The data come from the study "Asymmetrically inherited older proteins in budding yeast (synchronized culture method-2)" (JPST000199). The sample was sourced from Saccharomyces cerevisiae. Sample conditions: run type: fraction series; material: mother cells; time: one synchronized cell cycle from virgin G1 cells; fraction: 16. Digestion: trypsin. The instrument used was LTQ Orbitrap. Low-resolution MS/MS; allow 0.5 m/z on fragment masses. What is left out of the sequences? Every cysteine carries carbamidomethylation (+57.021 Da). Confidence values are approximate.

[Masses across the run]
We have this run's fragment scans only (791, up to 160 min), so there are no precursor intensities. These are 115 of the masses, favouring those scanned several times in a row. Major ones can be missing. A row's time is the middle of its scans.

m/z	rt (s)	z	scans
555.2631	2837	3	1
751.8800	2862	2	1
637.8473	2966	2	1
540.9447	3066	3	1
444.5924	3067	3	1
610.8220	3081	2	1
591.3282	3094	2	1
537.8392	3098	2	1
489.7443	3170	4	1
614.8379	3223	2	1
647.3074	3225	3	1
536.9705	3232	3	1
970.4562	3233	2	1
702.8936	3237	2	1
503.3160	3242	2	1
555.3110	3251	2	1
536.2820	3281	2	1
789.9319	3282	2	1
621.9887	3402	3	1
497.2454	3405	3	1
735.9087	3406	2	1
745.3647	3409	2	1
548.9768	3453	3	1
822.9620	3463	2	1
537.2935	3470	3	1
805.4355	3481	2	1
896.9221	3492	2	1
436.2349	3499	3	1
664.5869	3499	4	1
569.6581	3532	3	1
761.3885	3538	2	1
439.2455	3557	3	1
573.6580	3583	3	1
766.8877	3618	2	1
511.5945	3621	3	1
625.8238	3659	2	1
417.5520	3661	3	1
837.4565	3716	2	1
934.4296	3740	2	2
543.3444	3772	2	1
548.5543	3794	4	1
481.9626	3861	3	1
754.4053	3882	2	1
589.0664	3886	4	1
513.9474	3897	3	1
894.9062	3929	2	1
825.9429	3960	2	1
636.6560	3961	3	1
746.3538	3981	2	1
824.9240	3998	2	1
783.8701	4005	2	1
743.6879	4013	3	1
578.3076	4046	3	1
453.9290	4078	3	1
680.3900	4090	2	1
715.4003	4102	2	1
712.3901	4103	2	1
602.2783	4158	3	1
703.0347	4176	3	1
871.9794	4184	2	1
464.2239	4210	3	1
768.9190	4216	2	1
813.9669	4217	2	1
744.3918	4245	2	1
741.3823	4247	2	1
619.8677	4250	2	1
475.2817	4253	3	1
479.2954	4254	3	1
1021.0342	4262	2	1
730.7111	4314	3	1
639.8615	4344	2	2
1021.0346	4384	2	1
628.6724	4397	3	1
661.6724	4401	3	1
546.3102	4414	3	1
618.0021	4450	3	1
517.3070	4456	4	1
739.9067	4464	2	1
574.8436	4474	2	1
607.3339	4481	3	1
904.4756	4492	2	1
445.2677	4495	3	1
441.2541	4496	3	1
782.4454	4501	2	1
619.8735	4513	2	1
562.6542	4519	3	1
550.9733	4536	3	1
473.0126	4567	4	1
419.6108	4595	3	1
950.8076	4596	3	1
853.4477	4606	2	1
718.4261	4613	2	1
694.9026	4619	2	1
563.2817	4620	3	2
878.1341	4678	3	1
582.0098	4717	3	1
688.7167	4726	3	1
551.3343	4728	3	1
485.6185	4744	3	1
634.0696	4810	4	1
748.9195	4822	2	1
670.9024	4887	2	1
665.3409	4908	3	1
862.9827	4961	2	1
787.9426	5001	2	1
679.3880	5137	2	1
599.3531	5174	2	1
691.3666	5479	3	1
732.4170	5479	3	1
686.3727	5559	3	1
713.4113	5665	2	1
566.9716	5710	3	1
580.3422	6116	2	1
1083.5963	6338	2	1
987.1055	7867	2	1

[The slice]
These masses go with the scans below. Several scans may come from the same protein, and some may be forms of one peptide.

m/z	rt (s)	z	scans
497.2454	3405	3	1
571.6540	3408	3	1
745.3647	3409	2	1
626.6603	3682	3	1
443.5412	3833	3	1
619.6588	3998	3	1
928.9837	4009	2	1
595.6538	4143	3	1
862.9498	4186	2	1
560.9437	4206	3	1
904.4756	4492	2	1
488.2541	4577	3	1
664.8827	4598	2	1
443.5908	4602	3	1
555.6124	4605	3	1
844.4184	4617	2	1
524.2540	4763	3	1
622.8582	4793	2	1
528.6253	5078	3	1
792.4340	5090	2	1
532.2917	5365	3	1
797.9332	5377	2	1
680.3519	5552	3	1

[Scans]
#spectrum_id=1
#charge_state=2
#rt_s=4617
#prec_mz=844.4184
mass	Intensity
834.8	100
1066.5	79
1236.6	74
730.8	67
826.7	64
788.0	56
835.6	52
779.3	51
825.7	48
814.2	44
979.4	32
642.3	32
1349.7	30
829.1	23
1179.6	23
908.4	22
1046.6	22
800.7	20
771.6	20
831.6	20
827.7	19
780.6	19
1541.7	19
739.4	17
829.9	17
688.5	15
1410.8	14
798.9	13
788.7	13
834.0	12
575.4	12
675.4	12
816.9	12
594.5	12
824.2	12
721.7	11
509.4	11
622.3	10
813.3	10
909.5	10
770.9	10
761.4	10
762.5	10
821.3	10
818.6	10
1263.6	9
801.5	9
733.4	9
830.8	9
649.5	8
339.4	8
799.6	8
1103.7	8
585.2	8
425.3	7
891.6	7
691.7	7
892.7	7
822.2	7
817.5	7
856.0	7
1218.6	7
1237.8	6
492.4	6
Candidate peptides:
* LPQLGLSAEHGCFMK [99%]
From: Trehalose-phosphatase (TPS2, P31688)
Labelled peaks:
y3: 425.3
y4: 585.2
y5: 642.3
y6: 779.3
y7: 908.4
y8: 979.4
y9: 1066.5
y10: 1179.6
y11: 1236.6
y12: 1349.7
y12²⁺: 675.4
y13²⁺: 739.4
y14²⁺: 788.0
b3: 339.4
b5: 509.4
b6: 622.3
b8: 780.6
b10: 1046.6
b11: 1103.7
b12: 1263.6
b13: 1410.8
b14: 1541.7
b14²⁺: 771.6
y6-H2O: 761.4
y11-H2O: 1218.6
b5-NH3: 492.4
b9-H2O: 891.6
y11+i: 1237.8

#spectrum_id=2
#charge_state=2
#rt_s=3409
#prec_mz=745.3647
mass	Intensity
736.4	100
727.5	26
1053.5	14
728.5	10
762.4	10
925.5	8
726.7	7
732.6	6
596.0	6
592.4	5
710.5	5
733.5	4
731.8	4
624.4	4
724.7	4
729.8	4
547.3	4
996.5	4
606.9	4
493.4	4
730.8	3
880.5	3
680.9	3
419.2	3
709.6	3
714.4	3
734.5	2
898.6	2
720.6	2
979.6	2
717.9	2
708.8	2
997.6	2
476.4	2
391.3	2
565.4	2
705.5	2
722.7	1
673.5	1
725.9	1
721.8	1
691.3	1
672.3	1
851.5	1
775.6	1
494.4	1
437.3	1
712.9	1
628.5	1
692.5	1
Candidate peptides:
* EIGHGAYGIVCSAR [99%]
From: Mitogen-activated protein kinase SLT2/MPK1 (SLT2, Q00772)
Labelled peaks:
y4: 493.4
y5: 592.4
y7: 762.4
y8: 925.5
y9: 996.5
y10: 1053.5
y11²⁺: 596.0
y12²⁺: 624.4
y13²⁺: 680.9
b9: 898.6
b4-H2O: 419.2
b6-H2O: 547.3
b7-H2O: 710.5
b9-H2O: 880.5
precursor-H2O²⁺: 736.4
y4+i: 494.4

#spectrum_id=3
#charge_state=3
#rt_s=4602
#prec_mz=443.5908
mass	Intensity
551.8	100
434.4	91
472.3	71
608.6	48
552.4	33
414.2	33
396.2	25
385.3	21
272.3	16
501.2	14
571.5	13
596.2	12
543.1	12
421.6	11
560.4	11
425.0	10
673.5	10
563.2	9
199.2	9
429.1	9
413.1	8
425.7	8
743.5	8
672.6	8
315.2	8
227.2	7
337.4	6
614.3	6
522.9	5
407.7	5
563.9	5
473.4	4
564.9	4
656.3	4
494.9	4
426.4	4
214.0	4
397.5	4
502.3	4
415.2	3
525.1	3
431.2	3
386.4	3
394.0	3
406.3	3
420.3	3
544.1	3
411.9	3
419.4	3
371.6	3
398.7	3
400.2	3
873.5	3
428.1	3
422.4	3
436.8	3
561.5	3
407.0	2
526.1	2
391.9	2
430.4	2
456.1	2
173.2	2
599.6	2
Candidate peptides:
* ILNDSLIYHLK [99%]
From: Cohesin subunit SCC3 (IRR1, P40541)
Labelled peaks:
y4: 560.4
y5: 673.5
y5²⁺: 337.4
y6²⁺: 394.0
y7: 873.5
y8²⁺: 494.9
y9²⁺: 551.8
y10²⁺: 608.6
b2: 227.2
b5²⁺: 272.3
b7²⁺: 385.3
a2 or y3²⁺: 199.2
y9-H2O²⁺ or b5: 543.1
y4+i: 561.5

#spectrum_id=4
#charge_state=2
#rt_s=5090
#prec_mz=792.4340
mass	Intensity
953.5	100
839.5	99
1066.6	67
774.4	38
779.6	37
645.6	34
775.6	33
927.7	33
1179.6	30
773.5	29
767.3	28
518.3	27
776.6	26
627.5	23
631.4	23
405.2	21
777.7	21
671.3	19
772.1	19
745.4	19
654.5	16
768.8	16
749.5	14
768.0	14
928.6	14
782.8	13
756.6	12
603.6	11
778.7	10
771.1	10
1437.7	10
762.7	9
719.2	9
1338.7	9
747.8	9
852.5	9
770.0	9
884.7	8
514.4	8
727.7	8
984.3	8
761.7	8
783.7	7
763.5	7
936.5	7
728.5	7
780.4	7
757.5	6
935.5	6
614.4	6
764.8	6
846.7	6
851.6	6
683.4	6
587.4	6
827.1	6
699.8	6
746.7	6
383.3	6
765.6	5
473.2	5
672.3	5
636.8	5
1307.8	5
Candidate peptides:
* LYQIINPDLMHVK [99%]
From: Nucleolar complex protein 4 (NOC4, Q06512)
Labelled peaks:
y3: 383.3
y4: 514.4
y5: 627.5
y7: 839.5
y8: 953.5
y9: 1066.6
y10: 1179.6
y11: 1307.8
y11²⁺: 654.5
b3: 405.2
b4: 518.3
b5: 631.4
b6: 745.4
b11: 1338.7
b12: 1437.7
y8-H2O: 935.5
y8-NH3: 936.5
b5-NH3: 614.4

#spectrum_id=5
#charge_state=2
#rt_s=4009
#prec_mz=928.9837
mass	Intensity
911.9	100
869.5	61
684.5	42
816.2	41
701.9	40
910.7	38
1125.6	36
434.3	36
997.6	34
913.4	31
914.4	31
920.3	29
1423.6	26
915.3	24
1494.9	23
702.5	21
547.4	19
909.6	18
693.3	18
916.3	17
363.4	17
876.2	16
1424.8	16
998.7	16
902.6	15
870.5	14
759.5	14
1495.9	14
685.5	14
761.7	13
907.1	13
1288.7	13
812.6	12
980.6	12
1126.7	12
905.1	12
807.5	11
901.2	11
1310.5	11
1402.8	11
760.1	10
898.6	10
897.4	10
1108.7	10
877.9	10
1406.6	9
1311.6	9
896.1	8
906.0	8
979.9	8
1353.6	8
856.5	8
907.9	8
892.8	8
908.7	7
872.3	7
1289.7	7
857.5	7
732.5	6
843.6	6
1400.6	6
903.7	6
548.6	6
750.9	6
Candidate peptides:
* LLLDNYQQGQHLASTR [99%]
From: DNA repair/transcription protein MET18/MMS19 (MET18, P40469)
Labelled peaks:
y3: 363.4
y4: 434.3
y5: 547.4
y6: 684.5
y7: 812.6
y8: 869.5
y9: 997.6
y10: 1125.6
y11: 1288.7
y12: 1402.8
y12²⁺: 701.9
y13²⁺: 759.5
y14²⁺: 816.2
b6: 732.5
b13: 1494.9
b7-NH3: 843.6
precursor-H2O²⁺: 920.3
y5+i: 548.6
y6+i: 685.5
y8+i: 870.5
y9+i: 998.7
y10+i: 1126.7
y11+i: 1289.7
b13+i: 1495.9

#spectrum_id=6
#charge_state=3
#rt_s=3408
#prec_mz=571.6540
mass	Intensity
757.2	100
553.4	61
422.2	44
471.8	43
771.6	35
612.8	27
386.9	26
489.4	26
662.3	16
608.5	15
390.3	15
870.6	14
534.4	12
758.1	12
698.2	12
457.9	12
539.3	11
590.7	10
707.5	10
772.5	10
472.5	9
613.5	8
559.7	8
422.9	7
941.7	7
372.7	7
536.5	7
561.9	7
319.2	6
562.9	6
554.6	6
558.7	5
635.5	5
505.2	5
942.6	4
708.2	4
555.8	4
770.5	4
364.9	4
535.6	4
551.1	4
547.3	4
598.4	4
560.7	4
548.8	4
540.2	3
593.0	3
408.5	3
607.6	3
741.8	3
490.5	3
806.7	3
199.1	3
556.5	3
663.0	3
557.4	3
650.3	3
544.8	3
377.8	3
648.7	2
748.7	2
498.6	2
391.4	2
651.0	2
Candidate peptides:
* R(+6)LEETHAVYLVASGR(+6) [65%]
From: Aspartate aminotransferase, cytoplasmic (AAT2, P23542), if the peptide is right
Labelled peaks:
y6: 608.5
y7: 771.6
y8: 870.6
y9: 941.7
y11²⁺: 590.7
b4: 534.4
b5: 635.5
b7²⁺: 422.2
b9²⁺: 553.4
b8²⁺ or y9²⁺: 471.8
b4+i: 535.6

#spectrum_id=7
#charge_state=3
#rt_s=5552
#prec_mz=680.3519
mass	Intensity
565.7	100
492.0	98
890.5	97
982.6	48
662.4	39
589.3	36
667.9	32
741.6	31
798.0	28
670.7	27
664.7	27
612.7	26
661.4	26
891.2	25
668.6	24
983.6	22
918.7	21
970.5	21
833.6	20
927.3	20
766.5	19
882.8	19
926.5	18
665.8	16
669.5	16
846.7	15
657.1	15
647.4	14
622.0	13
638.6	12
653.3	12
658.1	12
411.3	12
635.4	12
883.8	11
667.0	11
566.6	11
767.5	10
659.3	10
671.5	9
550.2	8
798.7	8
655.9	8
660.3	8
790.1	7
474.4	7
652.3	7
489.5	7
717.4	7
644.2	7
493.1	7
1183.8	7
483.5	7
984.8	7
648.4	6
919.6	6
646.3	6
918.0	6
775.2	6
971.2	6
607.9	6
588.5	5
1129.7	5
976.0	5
Candidate peptides:
* VCNALVLLQCVASHPETK [99%]
From: Protein CAF40 (CAF40, P53829)
Labelled peaks:
y4: 474.4
y11²⁺: 635.4
y13²⁺: 741.6
y14²⁺: 798.0
y15²⁺: 833.6
y16²⁺: 890.5
y17²⁺: 970.5
b12-H2O²⁺: 662.4

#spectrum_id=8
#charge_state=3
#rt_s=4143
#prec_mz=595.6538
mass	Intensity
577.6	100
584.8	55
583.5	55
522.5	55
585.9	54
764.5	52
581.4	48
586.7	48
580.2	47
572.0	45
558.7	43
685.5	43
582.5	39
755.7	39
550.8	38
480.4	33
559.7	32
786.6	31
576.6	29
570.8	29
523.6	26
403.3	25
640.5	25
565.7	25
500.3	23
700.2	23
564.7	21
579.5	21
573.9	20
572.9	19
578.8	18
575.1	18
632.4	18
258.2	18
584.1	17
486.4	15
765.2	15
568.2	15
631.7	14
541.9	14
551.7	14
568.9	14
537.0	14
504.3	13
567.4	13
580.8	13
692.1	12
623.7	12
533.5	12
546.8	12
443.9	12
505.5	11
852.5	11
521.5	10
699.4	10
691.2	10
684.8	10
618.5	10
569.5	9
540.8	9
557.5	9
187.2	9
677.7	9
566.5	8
Candidate peptides:
* AWELHK(+6)DITYLNNR(+6) [99%]
From: Heat shock protein STI1 (STI1, P15705)
Labelled peaks:
y4: 522.5
y5: 685.5
y6: 786.6
y11²⁺: 700.2
y12²⁺: 764.5
b2: 258.2
b7²⁺: 443.9
b9²⁺: 550.8
b10²⁺: 632.4
b4 or b8²⁺: 500.3
y4+i: 523.6

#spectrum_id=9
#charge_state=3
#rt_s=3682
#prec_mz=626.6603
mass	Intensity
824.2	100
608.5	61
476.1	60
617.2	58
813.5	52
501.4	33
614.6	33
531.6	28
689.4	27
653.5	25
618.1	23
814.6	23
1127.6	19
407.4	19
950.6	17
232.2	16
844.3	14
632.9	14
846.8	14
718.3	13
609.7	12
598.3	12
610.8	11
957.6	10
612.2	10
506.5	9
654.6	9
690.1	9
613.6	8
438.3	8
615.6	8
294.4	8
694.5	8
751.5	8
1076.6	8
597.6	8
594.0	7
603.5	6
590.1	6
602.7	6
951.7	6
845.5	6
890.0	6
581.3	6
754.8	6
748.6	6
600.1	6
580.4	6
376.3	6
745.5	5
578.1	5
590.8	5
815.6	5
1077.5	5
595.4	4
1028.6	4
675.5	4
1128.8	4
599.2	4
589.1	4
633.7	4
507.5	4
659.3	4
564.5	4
Candidate peptides:
* VSDCVRPITVHIGPDGR [99%]
From: GRASP65 homolog protein 1 (GRH1, Q04410)
Labelled peaks:
y2: 232.2
y5: 501.4
y6: 614.6
y7: 751.5
y7²⁺: 376.3
y9²⁺: 476.1
y15²⁺: 846.8
y16²⁺: 890.0
b9: 1028.6
b10: 1127.6
b10²⁺: 564.5
b11²⁺: 632.9
b13²⁺: 718.3
b15²⁺: 824.2
b12²⁺ or a6: 689.4
y6+i: 615.6

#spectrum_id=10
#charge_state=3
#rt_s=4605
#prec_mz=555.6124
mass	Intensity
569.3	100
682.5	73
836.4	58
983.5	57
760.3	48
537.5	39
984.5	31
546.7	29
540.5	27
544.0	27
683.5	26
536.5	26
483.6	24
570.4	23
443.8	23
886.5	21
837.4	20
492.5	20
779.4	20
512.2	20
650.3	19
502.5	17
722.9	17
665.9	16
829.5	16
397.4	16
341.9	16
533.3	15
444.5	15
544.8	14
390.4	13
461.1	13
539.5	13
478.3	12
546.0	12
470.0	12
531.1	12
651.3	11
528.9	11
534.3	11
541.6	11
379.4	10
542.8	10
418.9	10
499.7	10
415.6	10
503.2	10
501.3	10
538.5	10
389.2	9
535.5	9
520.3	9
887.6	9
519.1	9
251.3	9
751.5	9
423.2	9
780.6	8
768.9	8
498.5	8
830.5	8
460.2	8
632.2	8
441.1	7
Candidate peptides:
* RTMFNEGFLGDLHK [99%]
From: Glutamine--tRNA ligase (GLN4, P13188)
Labelled peaks:
y3: 397.4
y4: 512.2
y5: 569.3
y6: 682.5
y6²⁺: 341.9
y7: 829.5
y7²⁺: 415.6
y8: 886.5
y8²⁺: 443.8
b3: 389.2
b5: 650.3
b6: 779.4
b6²⁺: 390.4
b7: 836.4
b7²⁺: 418.9
b8: 983.5
b8²⁺: 492.5
b13²⁺: 760.3
b5-H2O: 632.2
y5+i: 570.4
y6+i: 683.5
b6+i: 780.6
y7+i: 830.5
b7+i: 837.4
y8+i: 887.6
b8+i: 984.5

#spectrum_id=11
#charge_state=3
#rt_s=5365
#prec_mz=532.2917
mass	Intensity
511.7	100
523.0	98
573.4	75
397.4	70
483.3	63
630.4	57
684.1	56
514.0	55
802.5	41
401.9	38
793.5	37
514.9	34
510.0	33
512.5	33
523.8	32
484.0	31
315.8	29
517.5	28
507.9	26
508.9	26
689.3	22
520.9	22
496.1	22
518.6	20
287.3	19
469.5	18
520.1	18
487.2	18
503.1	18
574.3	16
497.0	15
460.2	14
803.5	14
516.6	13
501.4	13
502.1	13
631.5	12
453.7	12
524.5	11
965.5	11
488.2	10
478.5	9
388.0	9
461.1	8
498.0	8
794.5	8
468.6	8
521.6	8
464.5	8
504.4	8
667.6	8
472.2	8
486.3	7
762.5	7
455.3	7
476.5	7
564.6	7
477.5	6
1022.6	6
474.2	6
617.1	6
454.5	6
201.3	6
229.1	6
Candidate peptides:
* DLPHLLLYGPNGTGK [99%]
From: Replication factor C subunit 5 (RFC5, P38251)
Labelled peaks:
y6: 573.4
y7: 630.4
y7²⁺: 315.8
y8: 793.5
y8²⁺: 397.4
y9²⁺: 453.7
y13²⁺: 684.1
b2: 229.1
b6: 689.3
b7: 802.5
b7²⁺: 401.9
b8: 965.5
b8²⁺: 483.3
b9: 1022.6
b9²⁺: 511.7
y10-H2O²⁺: 501.4
b9-H2O²⁺: 503.1
a2: 201.3
y6²⁺ or y3-H2O: 287.3
y6+i: 574.3
y7+i: 631.5
y8+i: 794.5
b7+i: 803.5

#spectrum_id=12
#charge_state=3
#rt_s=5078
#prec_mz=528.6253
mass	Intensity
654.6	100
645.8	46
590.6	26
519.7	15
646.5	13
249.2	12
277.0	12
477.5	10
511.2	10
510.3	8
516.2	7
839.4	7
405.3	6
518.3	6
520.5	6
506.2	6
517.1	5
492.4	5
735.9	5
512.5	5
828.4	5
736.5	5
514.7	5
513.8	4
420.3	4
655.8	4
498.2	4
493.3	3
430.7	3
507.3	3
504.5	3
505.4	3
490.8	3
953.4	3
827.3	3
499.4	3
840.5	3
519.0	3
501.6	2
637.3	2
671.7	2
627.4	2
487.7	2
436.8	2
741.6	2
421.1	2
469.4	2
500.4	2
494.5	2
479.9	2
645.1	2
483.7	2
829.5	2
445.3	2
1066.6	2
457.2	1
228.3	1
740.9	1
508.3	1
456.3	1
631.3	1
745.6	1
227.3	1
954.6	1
Same neutral mass as scan 4, in a different charge state and at about the same time. Recurring here: that scan's b3, b4, y5, y7, y8, y9 and y11²⁺.
Candidate peptides:
* LYQIINPDLMHVK [99%]
From: Nucleolar complex protein 4 (NOC4, Q06512)
Labelled peaks:
y5: 627.4
y7: 839.4
y7²⁺: 420.3
y8: 953.4
y8²⁺: 477.5
y9: 1066.6
y10²⁺: 590.6
y11²⁺: 654.6
y12²⁺: 735.9
b2: 277.0
b3: 405.3
b4: 518.3
a2: 249.2
y11-H2O²⁺ or y11-NH3²⁺: 645.8
y7+i: 840.5
y8+i: 954.6

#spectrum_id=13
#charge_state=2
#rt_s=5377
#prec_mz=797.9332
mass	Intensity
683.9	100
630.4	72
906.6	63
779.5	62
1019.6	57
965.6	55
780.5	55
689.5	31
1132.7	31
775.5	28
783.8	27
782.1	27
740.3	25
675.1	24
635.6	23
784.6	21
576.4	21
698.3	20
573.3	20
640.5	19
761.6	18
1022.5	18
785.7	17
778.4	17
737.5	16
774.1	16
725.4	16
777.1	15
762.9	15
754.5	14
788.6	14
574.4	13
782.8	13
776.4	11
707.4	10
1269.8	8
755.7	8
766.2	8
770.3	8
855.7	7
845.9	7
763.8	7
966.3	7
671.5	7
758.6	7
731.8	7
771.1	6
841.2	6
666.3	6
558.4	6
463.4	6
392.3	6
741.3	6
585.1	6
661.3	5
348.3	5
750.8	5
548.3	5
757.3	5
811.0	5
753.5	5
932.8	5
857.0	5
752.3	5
Same neutral mass as scan 11, at another charge and at about the same time. Recurring here: that scan's b6, b8, b9, y6, y7 and y13²⁺.
Candidate peptides:
* DLPHLLLYGPNGTGK [99%]
From: Replication factor C subunit 5 (RFC5, P38251)
Labelled peaks:
y6: 573.3
y7: 630.4
y9: 906.6
y10: 1019.6
y11: 1132.7
y12: 1269.8
y12²⁺: 635.6
y13²⁺: 683.9
b4: 463.4
b5: 576.4
b6: 689.5
b8: 965.6
b9: 1022.5
y13-H2O²⁺: 675.1
b5-H2O: 558.4
b6-H2O: 671.5
a5: 548.3

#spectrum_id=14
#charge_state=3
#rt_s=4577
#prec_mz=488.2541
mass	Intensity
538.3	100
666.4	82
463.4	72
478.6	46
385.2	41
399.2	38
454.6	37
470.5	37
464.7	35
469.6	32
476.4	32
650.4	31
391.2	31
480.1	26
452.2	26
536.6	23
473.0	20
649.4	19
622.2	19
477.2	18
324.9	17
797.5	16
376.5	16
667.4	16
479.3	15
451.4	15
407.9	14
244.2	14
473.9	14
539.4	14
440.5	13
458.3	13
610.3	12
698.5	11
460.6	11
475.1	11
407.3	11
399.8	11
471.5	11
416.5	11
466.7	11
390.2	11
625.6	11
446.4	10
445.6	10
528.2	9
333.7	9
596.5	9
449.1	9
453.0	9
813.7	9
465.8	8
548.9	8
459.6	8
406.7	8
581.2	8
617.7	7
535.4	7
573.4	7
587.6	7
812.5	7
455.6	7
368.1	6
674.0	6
Candidate peptides:
* VIHGQDFQFFPK [99%]
From: ISWI chromatin-remodeling complex ATPase ISW2 (ISW2, Q08773)
Labelled peaks:
y2: 244.2
y3: 391.2
y4: 538.3
y5: 666.4
b5: 535.4
b6: 650.4
b7: 797.5
b7²⁺: 399.2
b8²⁺: 463.4
b10²⁺: 610.3
y5-NH3: 649.4
b4 or y6²⁺: 407.3
y4+i: 539.4
y5+i: 667.4

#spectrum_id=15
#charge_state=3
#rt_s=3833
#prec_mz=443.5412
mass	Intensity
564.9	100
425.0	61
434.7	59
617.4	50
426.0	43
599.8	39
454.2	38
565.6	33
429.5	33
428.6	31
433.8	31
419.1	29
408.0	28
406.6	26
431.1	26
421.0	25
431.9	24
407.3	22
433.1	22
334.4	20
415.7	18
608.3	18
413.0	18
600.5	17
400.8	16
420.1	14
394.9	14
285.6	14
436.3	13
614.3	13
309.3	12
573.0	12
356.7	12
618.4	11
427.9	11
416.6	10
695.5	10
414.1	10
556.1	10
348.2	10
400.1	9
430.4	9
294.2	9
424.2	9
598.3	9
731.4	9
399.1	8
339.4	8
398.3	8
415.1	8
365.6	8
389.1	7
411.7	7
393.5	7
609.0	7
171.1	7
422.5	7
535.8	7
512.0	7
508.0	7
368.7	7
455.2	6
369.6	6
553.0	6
Candidate peptides:
* LAHEFNYCFK [99%]
From: Alpha-mannosidase (AMS1, P22855)
Labelled peaks:
y2: 294.2
y3: 454.2
y4: 617.4
y4²⁺: 309.3
y5: 731.4
y8²⁺: 573.0
y9²⁺: 608.3
b5: 598.3
b6²⁺: 356.7
y3+i: 455.2
y4+i: 618.4

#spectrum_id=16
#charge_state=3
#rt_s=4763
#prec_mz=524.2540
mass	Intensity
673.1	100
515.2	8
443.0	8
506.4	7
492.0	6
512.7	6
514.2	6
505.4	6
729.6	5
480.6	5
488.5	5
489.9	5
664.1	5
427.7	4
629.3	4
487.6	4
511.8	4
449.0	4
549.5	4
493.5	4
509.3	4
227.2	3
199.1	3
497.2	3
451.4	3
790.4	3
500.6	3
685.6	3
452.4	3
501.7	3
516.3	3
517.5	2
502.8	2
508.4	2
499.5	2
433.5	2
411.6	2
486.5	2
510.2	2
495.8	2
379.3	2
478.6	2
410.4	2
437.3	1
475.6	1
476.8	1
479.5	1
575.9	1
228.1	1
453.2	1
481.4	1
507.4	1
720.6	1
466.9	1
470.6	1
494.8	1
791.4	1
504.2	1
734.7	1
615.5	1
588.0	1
Candidate peptides:
* LLSCDYGFVHGFR [99%]
From: Inositol monophosphatase 1 (INM1, P38710)
Labelled peaks:
y9²⁺: 549.5
y10²⁺: 629.3
y11²⁺: 673.1
b2: 227.2

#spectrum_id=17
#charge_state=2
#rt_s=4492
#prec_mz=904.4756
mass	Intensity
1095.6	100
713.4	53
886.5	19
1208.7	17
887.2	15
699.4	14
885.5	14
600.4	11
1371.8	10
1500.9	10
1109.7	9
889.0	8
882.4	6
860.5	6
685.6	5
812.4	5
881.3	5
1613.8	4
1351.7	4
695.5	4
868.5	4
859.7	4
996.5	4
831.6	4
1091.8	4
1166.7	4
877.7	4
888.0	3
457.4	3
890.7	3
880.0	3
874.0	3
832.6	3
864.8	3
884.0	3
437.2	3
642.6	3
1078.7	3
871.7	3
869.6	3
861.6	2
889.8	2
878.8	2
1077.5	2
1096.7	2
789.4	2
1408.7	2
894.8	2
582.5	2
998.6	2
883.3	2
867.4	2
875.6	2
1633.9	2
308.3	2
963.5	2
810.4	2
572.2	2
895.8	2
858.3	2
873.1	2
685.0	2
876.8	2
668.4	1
Candidate peptides:
* GHIEYLPVSLGGQGPQR [99%]
From: Putative zinc metalloproteinase YIL108W (YIL108W, P40483)
Labelled peaks:
y4: 457.4
y6: 642.6
y7: 699.4
y8: 812.4
y11: 1095.6
y12: 1208.7
y13: 1371.8
y14: 1500.9
y15: 1613.8
b4: 437.2
b5: 600.4
b6: 713.4
b7: 810.4
b9: 996.5
b10: 1109.7
b11: 1166.7
b13: 1351.7
b14: 1408.7
b16: 1633.9
y9-NH3: 882.4
y11-H2O: 1077.5
y11-NH3: 1078.7
b6-H2O: 695.5
b10-H2O: 1091.8
y9-NH3+i: 883.3
y11+i: 1096.7

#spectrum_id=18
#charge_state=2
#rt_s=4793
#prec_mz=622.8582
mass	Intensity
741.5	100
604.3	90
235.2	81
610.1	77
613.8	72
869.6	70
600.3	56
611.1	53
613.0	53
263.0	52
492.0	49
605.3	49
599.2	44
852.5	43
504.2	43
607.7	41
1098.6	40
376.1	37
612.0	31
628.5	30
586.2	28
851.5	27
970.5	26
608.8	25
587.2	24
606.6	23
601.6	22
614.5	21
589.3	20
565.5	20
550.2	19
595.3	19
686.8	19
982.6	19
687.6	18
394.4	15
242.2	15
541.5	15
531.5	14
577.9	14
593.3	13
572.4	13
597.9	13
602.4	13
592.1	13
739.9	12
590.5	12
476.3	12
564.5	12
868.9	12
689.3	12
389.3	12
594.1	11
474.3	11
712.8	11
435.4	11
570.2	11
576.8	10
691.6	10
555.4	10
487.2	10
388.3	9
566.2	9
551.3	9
Candidate peptides:
* DFIQIPHLQK(+6) [99%]
From: 25S rRNA (cytosine(2870)-C(5))-methyltransferase (NOP2, P40991)
Labelled peaks:
y3: 394.4
y4: 531.5
y5: 628.5
y6: 741.5
y7: 869.6
y7²⁺: 435.4
y8: 982.6
y8²⁺: 492.0
y9²⁺: 565.5
b2: 263.0
b3: 376.1
b4: 504.2
b7: 851.5
b4-NH3: 487.2
a2: 235.2
a4: 476.3
precursor-H2O²⁺: 613.8

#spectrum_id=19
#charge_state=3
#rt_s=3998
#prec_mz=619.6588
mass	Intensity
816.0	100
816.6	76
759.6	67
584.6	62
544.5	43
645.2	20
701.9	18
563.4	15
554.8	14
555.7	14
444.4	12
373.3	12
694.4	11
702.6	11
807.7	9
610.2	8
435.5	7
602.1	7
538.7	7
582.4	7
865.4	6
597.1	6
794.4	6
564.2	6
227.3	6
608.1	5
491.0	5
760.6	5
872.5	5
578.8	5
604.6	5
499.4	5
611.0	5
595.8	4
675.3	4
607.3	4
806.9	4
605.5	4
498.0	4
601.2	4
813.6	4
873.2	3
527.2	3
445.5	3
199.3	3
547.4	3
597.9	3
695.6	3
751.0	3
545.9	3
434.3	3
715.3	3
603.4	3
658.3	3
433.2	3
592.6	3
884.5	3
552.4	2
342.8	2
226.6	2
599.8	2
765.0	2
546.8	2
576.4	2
The same neutral mass as scan 5, in a different charge state and at about the same time. Shared peaks include scan 5's y4, y5, y12²⁺, y13²⁺ and y14²⁺.
Candidate peptides:
* LLLDNYQQGQHLASTR [99%]
From: DNA repair/transcription protein MET18/MMS19 (MET18, P40469)
Labelled peaks:
y4: 434.3
y5: 547.4
y9²⁺: 499.4
y10²⁺: 563.4
y11²⁺: 645.2
y12²⁺: 701.9
y13²⁺: 759.6
y14²⁺: 816.0
y14³⁺: 544.5
y15²⁺: 872.5
b2: 227.3
y7-H2O: 794.4
a2: 199.3
y10-NH3²⁺ or y10-H2O²⁺: 554.8

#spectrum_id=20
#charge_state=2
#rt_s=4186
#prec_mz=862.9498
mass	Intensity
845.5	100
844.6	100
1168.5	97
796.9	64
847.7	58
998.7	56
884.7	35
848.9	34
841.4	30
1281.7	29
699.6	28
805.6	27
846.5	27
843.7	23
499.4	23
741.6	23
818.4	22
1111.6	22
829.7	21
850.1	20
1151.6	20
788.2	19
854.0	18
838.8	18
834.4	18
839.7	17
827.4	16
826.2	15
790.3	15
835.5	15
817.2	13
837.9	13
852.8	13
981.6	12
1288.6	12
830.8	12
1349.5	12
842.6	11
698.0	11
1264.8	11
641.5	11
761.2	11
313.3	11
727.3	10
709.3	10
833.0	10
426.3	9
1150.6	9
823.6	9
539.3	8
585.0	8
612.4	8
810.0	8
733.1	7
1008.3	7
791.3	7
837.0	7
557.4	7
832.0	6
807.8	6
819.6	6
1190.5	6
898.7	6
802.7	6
Candidate peptides:
* DQSLLGLNGQSISQHK [99%]
From: Mannan polymerase complexes subunit MNN9 (MNN9, P39107)
Labelled peaks:
y4: 499.4
y5: 612.4
y7: 827.4
y8: 884.7
y9: 998.7
y10: 1111.6
y11: 1168.5
y11²⁺: 585.0
y12: 1281.7
y12²⁺: 641.5
y13²⁺: 698.0
y14²⁺: 741.6
y15²⁺: 805.6
b5: 557.4
b7: 727.3
b8: 841.4
b9: 898.7
y9-NH3: 981.6
y11-H2O: 1150.6
y11-NH3: 1151.6
y12-NH3: 1264.8
b3-H2O: 313.3
b4-H2O: 426.3
b5-H2O: 539.3
b8-H2O: 823.6
b10-H2O: 1008.3
y6 or a7: 699.6
precursor-H2O²⁺: 854.0
b8+i: 842.6

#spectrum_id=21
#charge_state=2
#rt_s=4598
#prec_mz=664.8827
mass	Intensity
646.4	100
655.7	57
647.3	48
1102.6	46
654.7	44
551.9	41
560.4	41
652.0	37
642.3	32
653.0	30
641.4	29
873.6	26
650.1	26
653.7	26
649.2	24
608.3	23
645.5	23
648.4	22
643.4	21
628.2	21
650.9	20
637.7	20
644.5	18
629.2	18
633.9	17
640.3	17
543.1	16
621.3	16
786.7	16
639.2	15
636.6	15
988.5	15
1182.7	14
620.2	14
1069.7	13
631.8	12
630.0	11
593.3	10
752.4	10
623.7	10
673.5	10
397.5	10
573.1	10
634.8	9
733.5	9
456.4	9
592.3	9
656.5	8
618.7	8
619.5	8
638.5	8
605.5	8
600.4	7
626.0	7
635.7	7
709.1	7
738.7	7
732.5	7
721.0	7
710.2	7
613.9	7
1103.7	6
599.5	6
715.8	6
The same neutral mass as scan 3, in a different charge state and at about the same time. Shared peaks include scan 3's y4, y5, y7 and y9²⁺.
Candidate peptides:
* ILNDSLIYHLK [99%]
From: Cohesin subunit SCC3 (IRR1, P40541)
Labelled peaks:
y3: 397.5
y4: 560.4
y5: 673.5
y6: 786.7
y7: 873.6
y8: 988.5
y9: 1102.6
y9²⁺: 551.9
b4: 456.4
b9: 1069.7
b10: 1182.7
y10-H2O²⁺: 599.5
b7-NH3: 752.4
precursor-H2O²⁺: 655.7
y9+i: 1103.7

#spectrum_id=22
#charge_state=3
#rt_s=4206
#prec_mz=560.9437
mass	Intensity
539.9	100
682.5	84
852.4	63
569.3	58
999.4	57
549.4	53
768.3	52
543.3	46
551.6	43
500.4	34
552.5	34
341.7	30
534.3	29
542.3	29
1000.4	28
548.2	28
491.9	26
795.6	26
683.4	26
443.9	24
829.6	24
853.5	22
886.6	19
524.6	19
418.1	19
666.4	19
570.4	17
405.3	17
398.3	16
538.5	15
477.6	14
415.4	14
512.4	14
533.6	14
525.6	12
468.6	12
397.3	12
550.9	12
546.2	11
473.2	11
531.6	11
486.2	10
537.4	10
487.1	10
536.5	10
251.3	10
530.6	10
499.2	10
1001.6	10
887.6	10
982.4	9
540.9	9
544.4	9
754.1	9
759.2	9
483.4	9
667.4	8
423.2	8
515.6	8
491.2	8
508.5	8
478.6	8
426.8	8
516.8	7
Against scan 10, the neutral mass is about 15.99 Da heavier. Recurring here: that scan's y4, y5, y6, y6²⁺, y7, y7²⁺, y8 and y8²⁺. Moved by the same mass, divided by the ion's charge: scan 10's b3 to 405.3, b5 to 666.4, b6 to 795.6, b6²⁺ to 398.3, b7 to 852.4.
Candidate peptides:
* RTM(ox)FNEGFLGDLHK [99%]
From: Glutamine--tRNA ligase (GLN4, P13188)
Labelled peaks:
y3: 397.3
y4: 512.4
y5: 569.3
y6: 682.5
y6²⁺: 341.7
y7: 829.6
y7²⁺: 415.4
y8: 886.6
y8²⁺: 443.9
y9²⁺: 508.5
b3: 405.3
b5: 666.4
b6: 795.6
b6²⁺: 398.3
b7: 852.4
b7²⁺: 426.8
b8: 999.4
b8²⁺: 500.4
b13²⁺: 768.3
b4-H2O: 534.3
b8-H2O²⁺: 491.2
y5+i: 570.4
b5+i: 667.4
y6+i: 683.4
b7+i: 853.5
y8+i: 887.6
b8+i: 1000.4

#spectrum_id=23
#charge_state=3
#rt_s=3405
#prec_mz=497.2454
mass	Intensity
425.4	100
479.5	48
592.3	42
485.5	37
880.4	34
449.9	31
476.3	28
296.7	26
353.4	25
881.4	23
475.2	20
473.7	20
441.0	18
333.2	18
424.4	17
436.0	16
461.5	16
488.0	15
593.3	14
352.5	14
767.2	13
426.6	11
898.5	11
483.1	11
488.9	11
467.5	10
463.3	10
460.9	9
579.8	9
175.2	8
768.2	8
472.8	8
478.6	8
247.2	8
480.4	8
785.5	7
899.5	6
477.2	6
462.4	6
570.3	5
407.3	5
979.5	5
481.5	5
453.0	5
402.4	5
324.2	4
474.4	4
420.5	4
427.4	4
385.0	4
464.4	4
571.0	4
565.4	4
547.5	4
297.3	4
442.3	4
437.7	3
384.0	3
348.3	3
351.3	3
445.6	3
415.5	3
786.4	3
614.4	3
Candidate peptides:
* EIGHGAYGIVCSAR [99%]
From: Mitogen-activated protein kinase SLT2/MPK1 (SLT2, Q00772)
Labelled peaks:
y1: 175.2
y3: 333.2
y5: 592.3
y5²⁺: 296.7
y6²⁺: 353.4
y8²⁺: 463.3
b6: 565.4
b8: 785.5
b9: 898.5
b9²⁺: 449.9
y4-H2O: 475.2
b9-H2O: 880.4
b9-H2O²⁺: 441.0
b5-H2O or y4-NH3: 476.3
y5+i: 593.3
b8+i: 786.4
b9-H2O+i: 881.4
b9+i: 899.5

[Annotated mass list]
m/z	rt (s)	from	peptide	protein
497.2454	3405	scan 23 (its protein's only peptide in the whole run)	EIGHGAYGIVCSAR	SLT2 (rests on one peptide)
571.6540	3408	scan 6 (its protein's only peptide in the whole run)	R(+6)LEETHAVYLVASGR(+6) (uncertain)	AAT2, if the peptide is right (rests on one peptide)
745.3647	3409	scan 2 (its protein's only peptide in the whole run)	EIGHGAYGIVCSAR	SLT2 (rests on one peptide)
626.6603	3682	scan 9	VSDCVRPITVHIGPDGR	GRH1
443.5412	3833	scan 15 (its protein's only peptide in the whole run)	LAHEFNYCFK	AMS1 (rests on one peptide)
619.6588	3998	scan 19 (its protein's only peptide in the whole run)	LLLDNYQQGQHLASTR	MET18 (rests on one peptide)
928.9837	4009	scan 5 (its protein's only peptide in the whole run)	LLLDNYQQGQHLASTR	MET18 (rests on one peptide)
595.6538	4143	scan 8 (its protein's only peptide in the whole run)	AWELHK(+6)DITYLNNR(+6)	STI1 (rests on one peptide)
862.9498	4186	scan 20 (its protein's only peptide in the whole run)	DQSLLGLNGQSISQHK	MNN9 (rests on one peptide)
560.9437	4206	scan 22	RTM(ox)FNEGFLGDLHK	GLN4
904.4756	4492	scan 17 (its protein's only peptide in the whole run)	GHIEYLPVSLGGQGPQR	YIL108W (rests on one peptide)
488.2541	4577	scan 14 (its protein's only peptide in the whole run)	VIHGQDFQFFPK	ISW2 (rests on one peptide)
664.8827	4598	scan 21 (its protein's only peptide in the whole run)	ILNDSLIYHLK	IRR1 (rests on one peptide)
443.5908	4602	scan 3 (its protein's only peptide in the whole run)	ILNDSLIYHLK	IRR1 (rests on one peptide)
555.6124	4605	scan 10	RTMFNEGFLGDLHK	GLN4
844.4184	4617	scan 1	LPQLGLSAEHGCFMK	TPS2
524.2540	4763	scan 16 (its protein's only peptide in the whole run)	LLSCDYGFVHGFR	INM1 (rests on one peptide)
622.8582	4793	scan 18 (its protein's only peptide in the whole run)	DFIQIPHLQK(+6)	NOP2 (rests on one peptide)
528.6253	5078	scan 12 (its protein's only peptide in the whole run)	LYQIINPDLMHVK	NOC4 (rests on one peptide)
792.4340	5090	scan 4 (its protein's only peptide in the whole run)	LYQIINPDLMHVK	NOC4 (rests on one peptide)
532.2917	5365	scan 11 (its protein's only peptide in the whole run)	DLPHLLLYGPNGTGK	RFC5 (rests on one peptide)
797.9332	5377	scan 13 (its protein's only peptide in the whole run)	DLPHLLLYGPNGTGK	RFC5 (rests on one peptide)
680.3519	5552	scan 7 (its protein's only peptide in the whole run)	VCNALVLLQCVASHPETK	CAF40 (rests on one peptide)